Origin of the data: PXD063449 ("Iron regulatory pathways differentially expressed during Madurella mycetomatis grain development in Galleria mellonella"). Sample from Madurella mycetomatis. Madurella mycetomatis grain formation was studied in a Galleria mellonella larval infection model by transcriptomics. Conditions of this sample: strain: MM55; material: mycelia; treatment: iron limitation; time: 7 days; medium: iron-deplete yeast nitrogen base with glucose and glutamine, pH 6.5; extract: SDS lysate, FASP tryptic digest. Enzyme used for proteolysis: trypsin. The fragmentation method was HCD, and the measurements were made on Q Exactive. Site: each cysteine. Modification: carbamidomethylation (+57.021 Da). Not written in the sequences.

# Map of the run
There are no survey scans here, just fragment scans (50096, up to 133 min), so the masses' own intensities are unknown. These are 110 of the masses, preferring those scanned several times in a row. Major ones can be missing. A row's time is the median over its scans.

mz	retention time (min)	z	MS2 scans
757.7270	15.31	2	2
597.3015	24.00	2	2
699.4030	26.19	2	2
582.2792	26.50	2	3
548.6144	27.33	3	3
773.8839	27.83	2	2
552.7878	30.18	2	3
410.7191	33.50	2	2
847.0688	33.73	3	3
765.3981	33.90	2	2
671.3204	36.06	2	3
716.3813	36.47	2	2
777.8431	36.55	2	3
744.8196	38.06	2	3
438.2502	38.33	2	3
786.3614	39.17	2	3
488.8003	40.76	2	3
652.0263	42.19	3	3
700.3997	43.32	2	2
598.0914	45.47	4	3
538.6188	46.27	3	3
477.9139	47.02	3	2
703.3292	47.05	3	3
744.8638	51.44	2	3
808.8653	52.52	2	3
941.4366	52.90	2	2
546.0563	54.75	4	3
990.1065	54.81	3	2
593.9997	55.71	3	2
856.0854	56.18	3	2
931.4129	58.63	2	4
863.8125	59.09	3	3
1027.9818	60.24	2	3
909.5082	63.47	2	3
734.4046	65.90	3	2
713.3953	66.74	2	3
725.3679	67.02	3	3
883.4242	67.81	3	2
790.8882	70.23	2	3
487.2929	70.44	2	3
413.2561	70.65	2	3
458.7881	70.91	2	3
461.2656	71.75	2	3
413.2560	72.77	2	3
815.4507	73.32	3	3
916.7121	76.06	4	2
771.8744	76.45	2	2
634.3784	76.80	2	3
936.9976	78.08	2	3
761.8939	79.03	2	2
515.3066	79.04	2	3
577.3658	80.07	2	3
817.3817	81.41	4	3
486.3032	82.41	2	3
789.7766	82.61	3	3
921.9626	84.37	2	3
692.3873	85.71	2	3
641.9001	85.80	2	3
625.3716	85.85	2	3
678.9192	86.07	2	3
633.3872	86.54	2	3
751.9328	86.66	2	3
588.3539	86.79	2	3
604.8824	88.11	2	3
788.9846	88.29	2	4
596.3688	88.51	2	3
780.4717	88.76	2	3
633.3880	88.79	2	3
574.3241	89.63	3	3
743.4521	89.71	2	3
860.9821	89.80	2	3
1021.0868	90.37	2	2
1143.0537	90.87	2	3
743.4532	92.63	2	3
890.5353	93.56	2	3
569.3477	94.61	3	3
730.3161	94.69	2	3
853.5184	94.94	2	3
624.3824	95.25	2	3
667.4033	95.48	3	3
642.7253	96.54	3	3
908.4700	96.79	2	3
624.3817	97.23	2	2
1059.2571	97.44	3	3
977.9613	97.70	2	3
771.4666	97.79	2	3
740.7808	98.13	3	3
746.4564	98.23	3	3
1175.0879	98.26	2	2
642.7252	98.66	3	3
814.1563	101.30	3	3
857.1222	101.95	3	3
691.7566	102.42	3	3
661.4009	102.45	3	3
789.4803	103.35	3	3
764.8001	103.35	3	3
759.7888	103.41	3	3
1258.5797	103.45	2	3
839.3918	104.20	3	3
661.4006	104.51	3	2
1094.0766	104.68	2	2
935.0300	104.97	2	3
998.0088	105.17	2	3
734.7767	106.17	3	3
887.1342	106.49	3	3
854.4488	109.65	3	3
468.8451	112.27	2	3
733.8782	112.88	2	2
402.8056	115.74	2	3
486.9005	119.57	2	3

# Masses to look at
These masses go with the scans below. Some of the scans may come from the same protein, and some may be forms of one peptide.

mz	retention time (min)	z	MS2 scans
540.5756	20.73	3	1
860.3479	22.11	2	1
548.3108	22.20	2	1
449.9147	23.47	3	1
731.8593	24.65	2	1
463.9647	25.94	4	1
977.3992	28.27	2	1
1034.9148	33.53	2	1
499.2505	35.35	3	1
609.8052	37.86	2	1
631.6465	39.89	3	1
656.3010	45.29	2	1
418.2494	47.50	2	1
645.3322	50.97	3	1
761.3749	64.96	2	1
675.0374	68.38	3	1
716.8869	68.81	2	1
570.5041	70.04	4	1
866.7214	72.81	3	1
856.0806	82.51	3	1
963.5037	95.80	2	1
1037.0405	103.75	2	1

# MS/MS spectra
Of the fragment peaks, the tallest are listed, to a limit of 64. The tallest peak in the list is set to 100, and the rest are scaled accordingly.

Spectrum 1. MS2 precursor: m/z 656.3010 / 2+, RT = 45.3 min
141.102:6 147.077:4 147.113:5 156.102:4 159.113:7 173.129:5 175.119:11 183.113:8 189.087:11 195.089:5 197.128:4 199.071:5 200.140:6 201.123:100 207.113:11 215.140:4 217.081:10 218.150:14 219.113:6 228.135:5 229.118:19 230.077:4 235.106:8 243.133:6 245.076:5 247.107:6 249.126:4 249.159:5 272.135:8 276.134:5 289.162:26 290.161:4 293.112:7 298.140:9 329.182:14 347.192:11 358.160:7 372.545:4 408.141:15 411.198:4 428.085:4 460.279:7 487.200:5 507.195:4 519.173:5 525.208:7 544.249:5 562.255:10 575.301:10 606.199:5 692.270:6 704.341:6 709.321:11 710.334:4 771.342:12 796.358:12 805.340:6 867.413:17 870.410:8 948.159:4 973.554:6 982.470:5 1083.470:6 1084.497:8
Sequences that fit:
1) DLSEYEDLEAK (99%)
Annotated peaks: y1 +K (147.113) | y2 +A (218.150) | y3 +E (347.192) | y4 +L (460.279) | y5 +D (575.301) | y6 +E (704.341) | y7 +Y (867.413) | y9 +SE (1083.470) | b2 +DL (229.118) | y2-H2O (200.140) | y3-H2O (329.182) | b3-H2O (298.140) | a2 (201.123) | internal-EDL (358.160) | internal-YED (408.141) | internal-EDLE (487.200)
Likely interfering peptide: FVGHTNDVLSVSFSADNR (3+, m/z 655.65): y1 (175.119) | y2 (289.162) | y5 (562.255) | y6 (709.321) | b7 (771.342) | y7 (796.358) | b8 (870.410)

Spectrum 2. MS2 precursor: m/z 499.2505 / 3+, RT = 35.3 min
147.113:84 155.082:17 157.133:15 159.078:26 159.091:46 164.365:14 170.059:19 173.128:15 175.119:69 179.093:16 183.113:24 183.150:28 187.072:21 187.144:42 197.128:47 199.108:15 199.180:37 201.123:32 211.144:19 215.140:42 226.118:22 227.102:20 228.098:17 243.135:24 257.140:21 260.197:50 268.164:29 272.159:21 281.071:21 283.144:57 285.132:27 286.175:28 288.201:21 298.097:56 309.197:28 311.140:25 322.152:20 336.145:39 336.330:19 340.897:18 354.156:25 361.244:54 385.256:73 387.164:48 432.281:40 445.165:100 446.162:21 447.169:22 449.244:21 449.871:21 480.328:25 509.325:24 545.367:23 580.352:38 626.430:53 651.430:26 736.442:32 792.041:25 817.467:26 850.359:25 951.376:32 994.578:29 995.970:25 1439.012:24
Sequences that fit:
1) FCHFSTGNLATLK (99%)
Annotated peaks: y1 +K (147.113) | y2 +L (260.197) | y3 +T (361.244) | y4 +A (432.281) | y5 +L (545.367) | b3 +FCH (445.165) | b8 (951.376) | internal-LAT-H2O (268.164) | internal-LAT (286.175)

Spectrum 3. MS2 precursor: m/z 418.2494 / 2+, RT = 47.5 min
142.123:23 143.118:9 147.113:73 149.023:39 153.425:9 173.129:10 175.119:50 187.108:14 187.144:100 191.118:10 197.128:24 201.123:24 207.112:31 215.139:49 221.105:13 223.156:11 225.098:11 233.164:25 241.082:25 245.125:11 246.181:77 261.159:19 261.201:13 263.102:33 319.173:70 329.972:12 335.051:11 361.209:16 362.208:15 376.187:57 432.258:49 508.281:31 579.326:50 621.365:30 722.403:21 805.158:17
Sequences that fit:
1) LFTDLVK (95%)
Annotated peaks: y1 +K (147.113) | y2 +V (246.181) | y6 (722.403) | b2 +LF (261.159) | b3 +T (362.208) | a2 (233.164)

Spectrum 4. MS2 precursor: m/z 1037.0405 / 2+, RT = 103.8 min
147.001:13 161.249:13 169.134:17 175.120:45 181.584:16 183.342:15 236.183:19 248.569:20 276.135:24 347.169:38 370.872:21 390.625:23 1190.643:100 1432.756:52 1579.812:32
Sequences that fit:
1) FAQFFIEPLFLESTLDR (90%)
Annotated peaks: y1 +R (175.120) | y10 (1190.643) | y12 +IE (1432.756) | y13 +F (1579.812) | b3 +FAQ (347.169) | internal-QF (276.135)

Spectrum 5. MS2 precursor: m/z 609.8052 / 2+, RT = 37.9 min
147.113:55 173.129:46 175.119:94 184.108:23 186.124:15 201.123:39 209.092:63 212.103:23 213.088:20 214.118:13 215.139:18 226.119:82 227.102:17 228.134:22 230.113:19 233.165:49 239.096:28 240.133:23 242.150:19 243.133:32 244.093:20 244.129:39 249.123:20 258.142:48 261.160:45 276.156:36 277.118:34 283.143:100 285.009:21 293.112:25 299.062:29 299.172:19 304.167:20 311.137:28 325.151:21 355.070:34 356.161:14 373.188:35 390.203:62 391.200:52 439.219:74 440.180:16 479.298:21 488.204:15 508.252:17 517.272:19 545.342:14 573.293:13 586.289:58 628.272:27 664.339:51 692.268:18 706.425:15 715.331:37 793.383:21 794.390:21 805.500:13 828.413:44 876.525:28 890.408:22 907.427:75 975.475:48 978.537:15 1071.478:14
Sequences that fit:
1) DKFIEFYEK (99%)
Annotated peaks: y1 +K (147.113) | y2 +E (276.156) | y3 +Y (439.219) | y4 +F (586.289) | y5 +E (715.331) | y6 +I (828.413) | y7 +F (975.475) | b2 +DK (244.129) | b3 +F (391.200) | y2-H2O (258.142) | b2-H2O (226.119) | b2-NH3 (227.102) | b3-H2O (373.188) | internal-FIE (390.203) | internal-EFY (440.180)

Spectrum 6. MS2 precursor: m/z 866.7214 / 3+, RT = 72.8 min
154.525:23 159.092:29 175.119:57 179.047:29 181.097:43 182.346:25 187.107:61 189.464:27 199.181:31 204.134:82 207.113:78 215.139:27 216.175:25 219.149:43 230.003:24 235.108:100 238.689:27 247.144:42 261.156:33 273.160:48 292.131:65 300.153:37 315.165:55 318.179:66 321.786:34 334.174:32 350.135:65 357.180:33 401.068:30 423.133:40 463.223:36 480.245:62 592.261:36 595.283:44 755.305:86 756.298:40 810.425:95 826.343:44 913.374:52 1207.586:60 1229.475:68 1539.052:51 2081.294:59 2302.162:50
Sequences that fit:
1) LGFVLDAYYQAQGGDSSACDFEGK (90%)
Annotated peaks: y2 +GK (204.134) | y4 +FE (480.245) | y6 +CD (755.305) | y7 +A (826.343) | y8 +S (913.374) | y12 (1229.475) | b3 +LGF (318.179) | y2-NH3 (187.107) | y3-H2O (315.165) | y4-NH3 (463.223) | internal-DAY (350.135) | internal-CDF (423.133)

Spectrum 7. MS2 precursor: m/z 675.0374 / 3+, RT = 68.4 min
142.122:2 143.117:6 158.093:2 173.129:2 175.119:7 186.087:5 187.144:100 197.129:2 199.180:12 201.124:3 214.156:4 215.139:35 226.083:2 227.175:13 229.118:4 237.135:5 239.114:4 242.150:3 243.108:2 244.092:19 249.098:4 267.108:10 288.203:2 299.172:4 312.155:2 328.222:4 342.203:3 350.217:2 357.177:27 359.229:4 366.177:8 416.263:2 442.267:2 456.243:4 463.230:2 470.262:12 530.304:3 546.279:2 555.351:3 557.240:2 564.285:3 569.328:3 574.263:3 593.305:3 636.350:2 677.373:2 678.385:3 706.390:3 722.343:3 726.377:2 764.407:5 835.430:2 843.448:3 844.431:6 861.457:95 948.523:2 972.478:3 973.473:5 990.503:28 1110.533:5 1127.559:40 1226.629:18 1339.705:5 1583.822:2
Sequences that fit:
1) TLLLDQIVHEPSFNQLR (99%)
Annotated peaks: y1 +R (175.119) | y2 +L (288.203) | y3 +Q (416.263) | y4 +N (530.304) | y5 +F (677.373) | y6 +S (764.407) | y7 +P (861.457) | y8 +E (990.503) | y9 +H (1127.559) | y9^2 (564.285) | y10 +V (1226.629) | y11 +I (1339.705) | b2 +TL (215.139) | b3 +L (328.222) | y1-NH3 (158.093) | y7-H2O (843.448) | y7-NH3 (844.431) | y8-NH3 (973.473) | y9-NH3 (1110.533) | b2-H2O (197.129) | a2 (187.144) | internal-LL-CO (199.180) | internal-LD-CO (201.124) | internal-QI-CO (214.156) | internal-LL (227.175) | internal-LD (229.118) | internal-VH (237.135) | internal-HE-CO (239.114) | internal-QI (242.150) | internal-NQ (243.108) | internal-DQ (244.092) | internal-HE-H2O (249.098) | internal-HE (267.108) | internal-LLD (342.203) | internal-IVH (350.217) | internal-LDQ (357.177) | internal-VHE (366.177) | internal-DQIV (456.243) | internal-VHEP (463.230) | internal-LLDQ (470.262) | internal-PSFNQ (574.263)

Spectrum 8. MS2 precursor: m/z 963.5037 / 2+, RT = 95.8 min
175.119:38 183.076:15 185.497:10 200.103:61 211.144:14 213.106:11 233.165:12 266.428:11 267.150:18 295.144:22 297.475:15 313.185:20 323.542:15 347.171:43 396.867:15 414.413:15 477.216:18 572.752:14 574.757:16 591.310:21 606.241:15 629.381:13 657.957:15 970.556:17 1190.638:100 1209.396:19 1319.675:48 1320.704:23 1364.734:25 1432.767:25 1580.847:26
Relative to scan 4, this peptide measures about 147.07 Da lighter. Recurring here: scan 4's y1, y10 and y12.
Sequences that fit:
1) AQFFIEPLFLESTLDR (90%)
Annotated peaks: y1 +R (175.119) | y5 (591.310) | y10 (1190.638) | y11 +E (1319.675) | y12 +I (1432.767) | b2 +AQ (200.103) | b3 +F (347.171) | b2-NH3 (183.076) | b4-NH3 (477.216) | internal-PL (211.144) | internal-FF-CO (267.150) | internal-FF (295.144)

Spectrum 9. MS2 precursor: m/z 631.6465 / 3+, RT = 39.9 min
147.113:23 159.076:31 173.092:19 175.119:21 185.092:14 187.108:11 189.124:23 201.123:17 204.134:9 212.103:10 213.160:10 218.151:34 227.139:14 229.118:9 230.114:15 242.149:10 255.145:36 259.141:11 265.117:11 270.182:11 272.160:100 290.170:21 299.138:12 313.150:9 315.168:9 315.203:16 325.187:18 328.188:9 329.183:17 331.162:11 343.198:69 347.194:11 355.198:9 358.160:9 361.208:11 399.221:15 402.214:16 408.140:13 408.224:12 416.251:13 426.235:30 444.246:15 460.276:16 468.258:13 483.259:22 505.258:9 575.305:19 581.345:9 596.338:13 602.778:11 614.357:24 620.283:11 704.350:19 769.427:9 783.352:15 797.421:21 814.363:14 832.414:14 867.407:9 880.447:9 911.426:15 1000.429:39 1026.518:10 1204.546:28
Against scan 1, this peptide measures about 581.33 Da heavier. Shared peaks include scan 1's y1, y2, y3, y4, y5, y6 and y7.
Sequences that fit:
1) GATPVRDLSEYEDLEAK (99%)
Annotated peaks: y1 +K (147.113) | y2 +A (218.151) | y3 +E (347.194) | y4 +L (460.276) | y5 +D (575.305) | y6 +E (704.350) | y7 +Y (867.407) | y14^2 (832.414) | b3 +GAT (230.114) | b5 +PV (426.235) | b10 (1026.518) | y2-NH3 (201.123) | y3-H2O (329.183) | b3-H2O (212.103) | b5-H2O (408.224) | b9-NH3 (880.447) | b10-NH3^2 (505.258) | internal-EDL (358.160) | internal-YED (408.140) | internal-PVRD (468.258) | internal-PVRDL (581.345)

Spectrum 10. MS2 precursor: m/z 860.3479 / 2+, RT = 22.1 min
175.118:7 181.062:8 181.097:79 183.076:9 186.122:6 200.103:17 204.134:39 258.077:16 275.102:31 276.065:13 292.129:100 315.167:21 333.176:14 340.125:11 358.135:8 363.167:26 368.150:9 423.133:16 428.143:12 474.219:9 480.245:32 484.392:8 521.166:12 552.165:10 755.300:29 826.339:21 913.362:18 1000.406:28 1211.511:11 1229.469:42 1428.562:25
Against scan 6, the neutral mass is about 878.46 Da lighter. Shared peaks include that scan's y2, y4, y6, y7, y8 and y12.
Sequences that fit:
1) YQAQGGDSSACDFEGK (99%)
Annotated peaks: y2 +GK (204.134) | y3 +E (333.176) | y4 +F (480.245) | y6 +CD (755.300) | y7 +A (826.339) | y8 +S (913.362) | y9 +S (1000.406) | y12 +GGD (1229.469) | y14 +AQ (1428.562) | b2 +YQ (292.129) | b3 +A (363.167) | y2-H2O (186.122) | y3-H2O (315.167) | b2-NH3 (275.102) | internal-QA (200.103) | internal-CD (276.065) | internal-QGGD (358.135) | internal-CDF (423.133)

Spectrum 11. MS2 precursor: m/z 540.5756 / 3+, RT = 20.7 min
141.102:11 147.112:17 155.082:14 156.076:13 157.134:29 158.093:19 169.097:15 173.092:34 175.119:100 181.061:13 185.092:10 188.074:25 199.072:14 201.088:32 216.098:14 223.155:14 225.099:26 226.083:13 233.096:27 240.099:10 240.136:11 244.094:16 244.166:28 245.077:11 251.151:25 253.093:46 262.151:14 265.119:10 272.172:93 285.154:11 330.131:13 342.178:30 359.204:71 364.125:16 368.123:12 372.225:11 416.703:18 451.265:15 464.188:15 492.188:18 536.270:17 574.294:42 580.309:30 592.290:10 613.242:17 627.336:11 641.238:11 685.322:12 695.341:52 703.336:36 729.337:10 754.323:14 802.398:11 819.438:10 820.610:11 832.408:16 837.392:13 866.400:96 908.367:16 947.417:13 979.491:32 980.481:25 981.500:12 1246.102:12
Sequences that fit:
1) MEQDHLYESQPSR (99%)
Annotated peaks: y1 +R (175.119) | y2 +S (262.151) | y3 +P (359.204) | y5 +SQ (574.294) | y6 +E (703.336) | y7 +Y (866.400) | y8 +L (979.491) | b5 (641.238) | b6 +L (754.323) | y1-NH3 (158.093) | y3-NH3 (342.178) | y6-H2O (685.322) | a2 (233.096) | a5 (613.242)

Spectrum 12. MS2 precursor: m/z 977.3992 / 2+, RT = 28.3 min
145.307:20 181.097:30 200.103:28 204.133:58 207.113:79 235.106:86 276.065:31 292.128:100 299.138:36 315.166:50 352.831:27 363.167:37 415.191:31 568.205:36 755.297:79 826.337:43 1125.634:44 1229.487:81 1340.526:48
Compared with scan 10, this peptide measures about 234.10 Da heavier. Recurring here: that scan's y2, y6 and y7.
Sequences that fit:
1) AYYQAQGGDSSACDFEGK (90%)
Annotated peaks: y2 +GK (204.133) | y6 (755.297) | y7 +A (826.337) | b2 +AY (235.106) | y3-H2O (315.166) | a2 (207.113) | internal-QA (200.103) | internal-CD (276.065) | internal-YQ (292.128) | internal-YQA (363.167)

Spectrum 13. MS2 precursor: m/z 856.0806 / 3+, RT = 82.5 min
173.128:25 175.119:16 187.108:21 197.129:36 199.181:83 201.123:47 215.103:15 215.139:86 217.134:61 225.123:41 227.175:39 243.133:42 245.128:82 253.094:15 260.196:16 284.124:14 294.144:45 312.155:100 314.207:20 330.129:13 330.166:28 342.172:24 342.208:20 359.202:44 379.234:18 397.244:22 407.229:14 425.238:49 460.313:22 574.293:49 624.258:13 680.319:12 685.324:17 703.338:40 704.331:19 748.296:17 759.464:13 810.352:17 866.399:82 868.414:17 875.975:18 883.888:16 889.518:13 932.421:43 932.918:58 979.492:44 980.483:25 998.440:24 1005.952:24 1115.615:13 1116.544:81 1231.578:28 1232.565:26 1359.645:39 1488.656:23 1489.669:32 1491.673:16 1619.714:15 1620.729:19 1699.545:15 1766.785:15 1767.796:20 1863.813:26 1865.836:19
Compared with scan 11, this peptide measures about 946.52 Da heavier. The peaks in common include that scan's y1, y3, y5, y6, y7 and y8.
Sequences that fit:
1) ELSLIFPFMEQDHLYESQPSR (99%)
Annotated peaks: y1 +R (175.119) | y3 +PS (359.202) | y5 +SQ (574.293) | y6 +E (703.338) | y7 +Y (866.399) | y8 +L (979.492) | y9 +H (1116.544) | y10 +D (1231.578) | y11 +Q (1359.645) | y11^2 (680.319) | y12 +E (1488.656) | y13 +M (1619.714) | y13^2 (810.352) | y14 +F (1766.785) | y14^2 (883.888) | y15 +P (1863.813) | y15^2 (932.421) | y16^2 +F (1005.952) | b2 +EL (243.133) | b3 +S (330.166) | y2-NH3 (245.128) | y3-NH3 (342.172) | y6-H2O (685.324) | b2-H2O (225.123) | b3-H2O (312.155) | b4-H2O (425.238) | a2 (215.139) | internal-LS-CO (173.128) | internal-LI-CO (199.181) | internal-LS (201.123) | internal-LI (227.175) | internal-DH (253.094) | internal-LSL (314.207) | internal-PFMEQD (748.296) | y15^2 iso1 (932.918) | y12 iso1 (1489.669) | y13 iso1 (1620.729) | y14 iso1 (1767.796)

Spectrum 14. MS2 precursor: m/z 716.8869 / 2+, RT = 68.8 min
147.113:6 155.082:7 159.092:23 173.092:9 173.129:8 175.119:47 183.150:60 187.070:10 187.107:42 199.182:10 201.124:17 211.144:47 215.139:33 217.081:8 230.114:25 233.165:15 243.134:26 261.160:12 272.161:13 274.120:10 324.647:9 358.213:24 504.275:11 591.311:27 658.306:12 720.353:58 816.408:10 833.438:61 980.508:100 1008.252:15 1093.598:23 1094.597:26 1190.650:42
Relative to scan 8, this peptide measures about 493.23 Da lighter. The peaks in common include that scan's y1, y5 and y10.
Sequences that fit:
1) IEPLFLESTLDR (99%)
Annotated peaks: y1 +R (175.119) | y4 +TLD (504.275) | y5 +S (591.311) | y6 +E (720.353) | y7 +L (833.438) | y8 +F (980.508) | y9 +L (1093.598) | y10 +P (1190.650) | b2 +IE (243.134) | y7-NH3 (816.408) | a2 (215.139) | internal-PL-CO (183.150) | internal-PL (211.144) | internal-ES (217.081) | internal-LF-CO (233.165) | internal-LF (261.160) | internal-PLF (358.213) | y9 iso1 (1094.597)

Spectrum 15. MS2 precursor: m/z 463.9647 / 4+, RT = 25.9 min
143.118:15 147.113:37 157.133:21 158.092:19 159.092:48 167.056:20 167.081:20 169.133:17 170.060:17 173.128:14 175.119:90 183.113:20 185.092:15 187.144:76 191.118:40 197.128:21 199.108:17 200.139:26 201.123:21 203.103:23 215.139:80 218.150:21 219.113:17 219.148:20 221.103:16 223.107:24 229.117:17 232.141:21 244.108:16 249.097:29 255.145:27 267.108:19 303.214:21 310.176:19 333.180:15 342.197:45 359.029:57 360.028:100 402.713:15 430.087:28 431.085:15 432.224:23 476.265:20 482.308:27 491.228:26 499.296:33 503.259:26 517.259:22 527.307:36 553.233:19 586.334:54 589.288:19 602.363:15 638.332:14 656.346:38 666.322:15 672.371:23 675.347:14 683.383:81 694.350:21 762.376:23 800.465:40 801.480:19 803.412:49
Sequences that fit:
1) TLEEMSETEFESHKR (99%)
Annotated peaks: y1 +R (175.119) | y2 +K (303.214) | y4 +SH (527.307) | y5 +E (656.346) | y6 +F (803.412) | y8^2 +TE (517.259) | b2 +TL (215.139) | y1-NH3 (158.092) | y5-H2O (638.332) | b2-H2O (197.128) | a2 (187.144)

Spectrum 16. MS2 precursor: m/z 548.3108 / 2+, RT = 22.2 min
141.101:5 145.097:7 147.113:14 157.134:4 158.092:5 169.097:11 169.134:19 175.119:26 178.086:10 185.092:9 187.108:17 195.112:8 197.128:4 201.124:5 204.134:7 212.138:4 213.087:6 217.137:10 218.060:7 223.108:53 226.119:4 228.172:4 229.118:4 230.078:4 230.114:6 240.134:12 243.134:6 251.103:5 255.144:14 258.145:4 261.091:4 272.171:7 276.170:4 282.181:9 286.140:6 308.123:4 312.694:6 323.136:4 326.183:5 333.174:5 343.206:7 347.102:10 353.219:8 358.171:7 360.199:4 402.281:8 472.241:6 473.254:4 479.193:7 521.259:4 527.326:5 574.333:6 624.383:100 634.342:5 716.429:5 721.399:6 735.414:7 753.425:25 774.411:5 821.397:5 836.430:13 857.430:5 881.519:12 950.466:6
Sequences that fit:
1) DVKEPALAPR (99%)
Annotated peaks: y1 +R (175.119) | y2 +P (272.171) | y3 +A (343.206) | y5 +AL (527.326) | y6 +P (624.383) | y6^2 (312.694) | y8 +KE (881.519) | b4 (472.241) | b7 +PAL (753.425) | y1-NH3 (158.092) | y2-NH3 (255.144) | y3-NH3 (326.183) | b7-H2O (735.414) | a2 (187.108) | internal-PAL (282.181) | internal-PALA (353.219)

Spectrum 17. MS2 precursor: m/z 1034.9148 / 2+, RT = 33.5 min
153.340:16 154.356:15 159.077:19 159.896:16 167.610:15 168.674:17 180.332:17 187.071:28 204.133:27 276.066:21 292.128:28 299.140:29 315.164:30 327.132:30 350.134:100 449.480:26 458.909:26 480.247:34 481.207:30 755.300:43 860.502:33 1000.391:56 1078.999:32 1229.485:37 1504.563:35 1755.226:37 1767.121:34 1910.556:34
Relative to scan 12, the neutral mass is about 115.03 Da heavier. Recurring here: scan 12's y2 and y6. Moved by the same mass: scan 12's b2 to 350.134 (b3 here).
Sequences that fit:
1) DAYYQAQGGDSSACDFEGK (90%)
Annotated peaks: y2 +GK (204.133) | y4 +FE (480.247) | y6 +CD (755.300) | y9 +SSA (1000.391) | y12 +GGD (1229.485) | b2 +DA (187.071) | b3 +Y (350.134) | y3-H2O (315.164) | a2 (159.077) | internal-CD (276.066) | internal-YQ (292.128) | internal-YY-CO (299.140) | internal-YY (327.132)

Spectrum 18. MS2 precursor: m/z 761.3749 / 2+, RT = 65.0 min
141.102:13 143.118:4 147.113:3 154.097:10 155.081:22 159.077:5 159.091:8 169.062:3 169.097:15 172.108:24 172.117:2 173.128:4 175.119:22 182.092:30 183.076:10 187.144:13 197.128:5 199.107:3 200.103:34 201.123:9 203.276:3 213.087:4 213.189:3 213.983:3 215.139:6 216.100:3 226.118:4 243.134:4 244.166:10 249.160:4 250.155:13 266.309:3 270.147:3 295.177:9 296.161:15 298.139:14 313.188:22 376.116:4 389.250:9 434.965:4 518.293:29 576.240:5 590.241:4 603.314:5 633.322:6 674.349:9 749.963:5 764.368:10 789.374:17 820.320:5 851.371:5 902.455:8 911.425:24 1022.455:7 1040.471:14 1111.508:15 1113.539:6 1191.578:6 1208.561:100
Sequences that fit:
1) QAIPAEFMDEITR selected as M+1 (99%)
Annotated peaks: y1 +R (175.119) | y3 +IT (389.250) | y4 +E (518.293) | y5 +D (633.322) | y6 +M (764.368) | y7 +F (911.425) | y8 +E (1040.471) | y9 +A (1111.508) | y10 +P (1208.561) | b2 +QA (200.103) | b3 +I (313.188) | y8-H2O (1022.455) | b2-H2O (182.092) | b2-NH3 (183.076) | b3-H2O (295.177) | b3-NH3 (296.161) | a2 (172.108) | internal-PA-CO (141.102) | internal-PA (169.097) | internal-IT-CO (187.144) | internal-IT-H2O (197.128) | internal-IT (215.139) | internal-EI (243.134) | internal-PAE (298.139) | internal-MDE (376.116)

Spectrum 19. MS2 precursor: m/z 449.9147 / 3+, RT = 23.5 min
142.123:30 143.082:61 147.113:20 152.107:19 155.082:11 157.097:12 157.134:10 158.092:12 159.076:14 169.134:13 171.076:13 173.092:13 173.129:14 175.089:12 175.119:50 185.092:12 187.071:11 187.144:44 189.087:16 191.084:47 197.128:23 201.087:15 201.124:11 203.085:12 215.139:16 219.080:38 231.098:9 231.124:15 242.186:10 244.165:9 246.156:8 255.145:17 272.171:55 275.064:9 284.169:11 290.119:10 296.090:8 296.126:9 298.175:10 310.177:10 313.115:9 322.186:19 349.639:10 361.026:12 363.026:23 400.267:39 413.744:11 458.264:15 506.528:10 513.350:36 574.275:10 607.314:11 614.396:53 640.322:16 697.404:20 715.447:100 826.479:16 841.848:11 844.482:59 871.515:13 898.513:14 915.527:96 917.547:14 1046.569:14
Sequences that fit:
1) LTSMAETTLKPR (99%)
Annotated peaks: y1 +R (175.119) | y2 +P (272.171) | y3 +K (400.267) | y4 +L (513.350) | y5 +T (614.396) | y6 +T (715.447) | y7 +E (844.482) | y8 +A (915.527) | y8^2 (458.264) | y9 +M (1046.569) | b2 +LT (215.139) | y1-NH3 (158.092) | y2-NH3 (255.145) | y7-H2O (826.479) | y7-H2O^2 (413.744) | b2-H2O (197.128) | a2 (187.144) | internal-TS-H2O (171.076) | internal-AE-CO (173.092) | internal-MA-CO (175.089) | internal-TS (189.087) | internal-SM-CO (191.084) | internal-AE (201.087) | internal-MA (203.085) | internal-SM (219.080) | internal-ET (231.098) | internal-LK (242.186) | internal-SMA (290.119)

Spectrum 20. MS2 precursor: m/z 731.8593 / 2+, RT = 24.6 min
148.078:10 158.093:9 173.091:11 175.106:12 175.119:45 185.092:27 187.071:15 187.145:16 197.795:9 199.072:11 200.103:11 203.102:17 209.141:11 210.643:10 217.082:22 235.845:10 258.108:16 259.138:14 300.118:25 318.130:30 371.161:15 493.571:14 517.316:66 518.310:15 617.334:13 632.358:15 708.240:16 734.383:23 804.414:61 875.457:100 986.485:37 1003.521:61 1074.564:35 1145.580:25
Sequences that fit:
1) TTDAAQAATDLQTR (99%)
Annotated peaks: y1 +R (175.119) | y4 +LQT (517.316) | y7 +ATD (804.414) | y8 +A (875.457) | y9 +Q (1003.521) | y10 +A (1074.564) | y11 +A (1145.580) | b2 +TT (203.102) | b3 +D (318.130) | y1-NH3 (158.093) | y2-NH3 (259.138) | y9-NH3 (986.485) | b2-H2O (185.092) | b3-H2O (300.118) | b4-H2O (371.161) | a2 (175.106) | internal-AT (173.091) | internal-DA (187.071) | internal-TD-H2O (199.072) | internal-AQ (200.103) | internal-TD (217.082) | internal-DAA (258.108)

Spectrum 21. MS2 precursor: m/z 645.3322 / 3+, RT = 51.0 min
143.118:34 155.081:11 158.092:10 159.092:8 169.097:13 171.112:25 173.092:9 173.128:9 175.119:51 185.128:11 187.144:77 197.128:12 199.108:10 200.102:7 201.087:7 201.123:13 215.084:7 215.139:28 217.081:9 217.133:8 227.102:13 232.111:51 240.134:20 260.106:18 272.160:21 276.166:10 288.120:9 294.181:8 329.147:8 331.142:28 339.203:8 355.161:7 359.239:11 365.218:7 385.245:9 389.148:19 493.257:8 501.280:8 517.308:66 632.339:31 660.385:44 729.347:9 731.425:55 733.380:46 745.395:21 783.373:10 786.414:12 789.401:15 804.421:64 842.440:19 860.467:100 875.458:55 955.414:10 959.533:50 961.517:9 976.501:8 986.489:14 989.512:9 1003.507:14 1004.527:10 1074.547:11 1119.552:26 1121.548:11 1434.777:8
Relative to scan 20, this peptide measures about 471.27 Da heavier. Recurring here: that scan's y1, y4, y7, y8, y9 and y10. Shifted by that mass: that scan's b3 to 789.401 (b8 here).
Sequences that fit:
1) TLGLSTTDAAQAATDLQTR (99%)
Annotated peaks: y1 +R (175.119) | y2 +T (276.166) | y4 +LQ (517.308) | y5 +D (632.339) | y6 +T (733.380) | y7 +A (804.421) | y8 +A (875.458) | y9 +Q (1003.507) | y10 +A (1074.547) | b2 +TL (215.139) | b3 +G (272.160) | b4 +L (385.245) | b8 (789.401) | y1-NH3 (158.092) | y7-H2O (786.414) | y9-NH3 (986.489) | y9-H2O^2 (493.257) | b2-H2O (197.128) | b9-H2O (842.440) | a2 (187.144) | internal-LG-CO (143.118) | internal-AT-H2O (155.081) | internal-LG (171.112) | internal-AT (173.092) | internal-LS-CO (173.128) | internal-AQ (200.102) | internal-LS (201.123) | internal-TD (217.081) | internal-TDA (288.120)

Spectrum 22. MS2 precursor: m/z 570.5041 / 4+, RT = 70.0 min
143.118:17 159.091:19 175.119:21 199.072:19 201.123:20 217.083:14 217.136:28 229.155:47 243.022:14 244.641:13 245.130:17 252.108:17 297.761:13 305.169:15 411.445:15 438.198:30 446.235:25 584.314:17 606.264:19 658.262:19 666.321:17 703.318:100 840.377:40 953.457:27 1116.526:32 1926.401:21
Sequences that fit:
1) EDMIEFFNHYIHPCSPSR (90%)
Annotated peaks: y1 +R (175.119) | y4 +SPS (446.235) | y5 +C (606.264) | y6 +P (703.318) | y7 +H (840.377) | y8 +I (953.457) | y9 +Y (1116.526) | a2 (217.083) | internal-MI-CO (217.136) | internal-MI (245.130) | internal-NH (252.108)

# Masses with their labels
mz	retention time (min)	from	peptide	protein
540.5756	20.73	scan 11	MEQDHLYESQPSR	Insulin-degrading enzyme (A0A175VQ29)
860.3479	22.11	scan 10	YQAQGGDSSACDFEGK	1,3-beta-glucanosyltransferase (A0A175W1J3)
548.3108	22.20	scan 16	DVKEPALAPR	Insulin-degrading enzyme (A0A175VQ29)
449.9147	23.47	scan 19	LTSMAETTLKPR	Insulin-degrading enzyme (A0A175VQ29)
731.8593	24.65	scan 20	TTDAAQAATDLQTR	Insulin-degrading enzyme (A0A175VQ29)
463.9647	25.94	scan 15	TLEEMSETEFESHKR	Insulin-degrading enzyme (A0A175VQ29)
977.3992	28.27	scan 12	AYYQAQGGDSSACDFEGK	1,3-beta-glucanosyltransferase (A0A175W1J3)
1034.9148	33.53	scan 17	DAYYQAQGGDSSACDFEGK	1,3-beta-glucanosyltransferase (A0A175W1J3)
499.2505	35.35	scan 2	FCHFSTGNLATLK	Insulin-degrading enzyme (A0A175VQ29)
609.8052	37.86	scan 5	DKFIEFYEK	Insulin-degrading enzyme (A0A175VQ29)
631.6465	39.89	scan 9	GATPVRDLSEYEDLEAK	Insulin-degrading enzyme (A0A175VQ29)
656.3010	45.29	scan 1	DLSEYEDLEAK	Insulin-degrading enzyme (A0A175VQ29)
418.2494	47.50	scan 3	LFTDLVK	Insulin-degrading enzyme (A0A175VQ29)
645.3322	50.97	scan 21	TLGLSTTDAAQAATDLQTR	Insulin-degrading enzyme (A0A175VQ29)
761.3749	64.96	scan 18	QAIPAEFMDEITR selected as M+1	Insulin-degrading enzyme (A0A175VQ29)
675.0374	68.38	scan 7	TLLLDQIVHEPSFNQLR	Insulin-degrading enzyme (A0A175VQ29)
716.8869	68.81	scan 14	IEPLFLESTLDR	Insulin-degrading enzyme (A0A175VQ29)
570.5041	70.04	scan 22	EDMIEFFNHYIHPCSPSR	Insulin-degrading enzyme (A0A175VQ29)
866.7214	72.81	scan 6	LGFVLDAYYQAQGGDSSACDFEGK	1,3-beta-glucanosyltransferase (A0A175W1J3)
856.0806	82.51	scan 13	ELSLIFPFMEQDHLYESQPSR	Insulin-degrading enzyme (A0A175VQ29)
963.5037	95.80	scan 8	AQFFIEPLFLESTLDR	Insulin-degrading enzyme (A0A175VQ29)
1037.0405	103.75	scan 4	FAQFFIEPLFLESTLDR	Insulin-degrading enzyme (A0A175VQ29)

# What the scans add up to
- Scans 1, 2, 3, 4, 5, 7, 8, 9, 11, 13, 14, 15, 16, 18, 19, 20, 21 and 22: 18 peptides of Insulin-degrading enzyme (MMYC01_209877, A0A175VQ29). These scans cover residues 156-172, 196-208, 220-228, 294-314, 487-499, 531-540, 586-592, 732-743, 798-814, 863-877, 924-941, 967-985 and 1067-1083 of its 1084 residues.
- Scans 6, 10, 12 and 17: 4 peptides of 1,3-beta-glucanosyltransferase (MMYC01_206132, A0A175W1J3). These scans cover residues 432-455 of its 541 residues.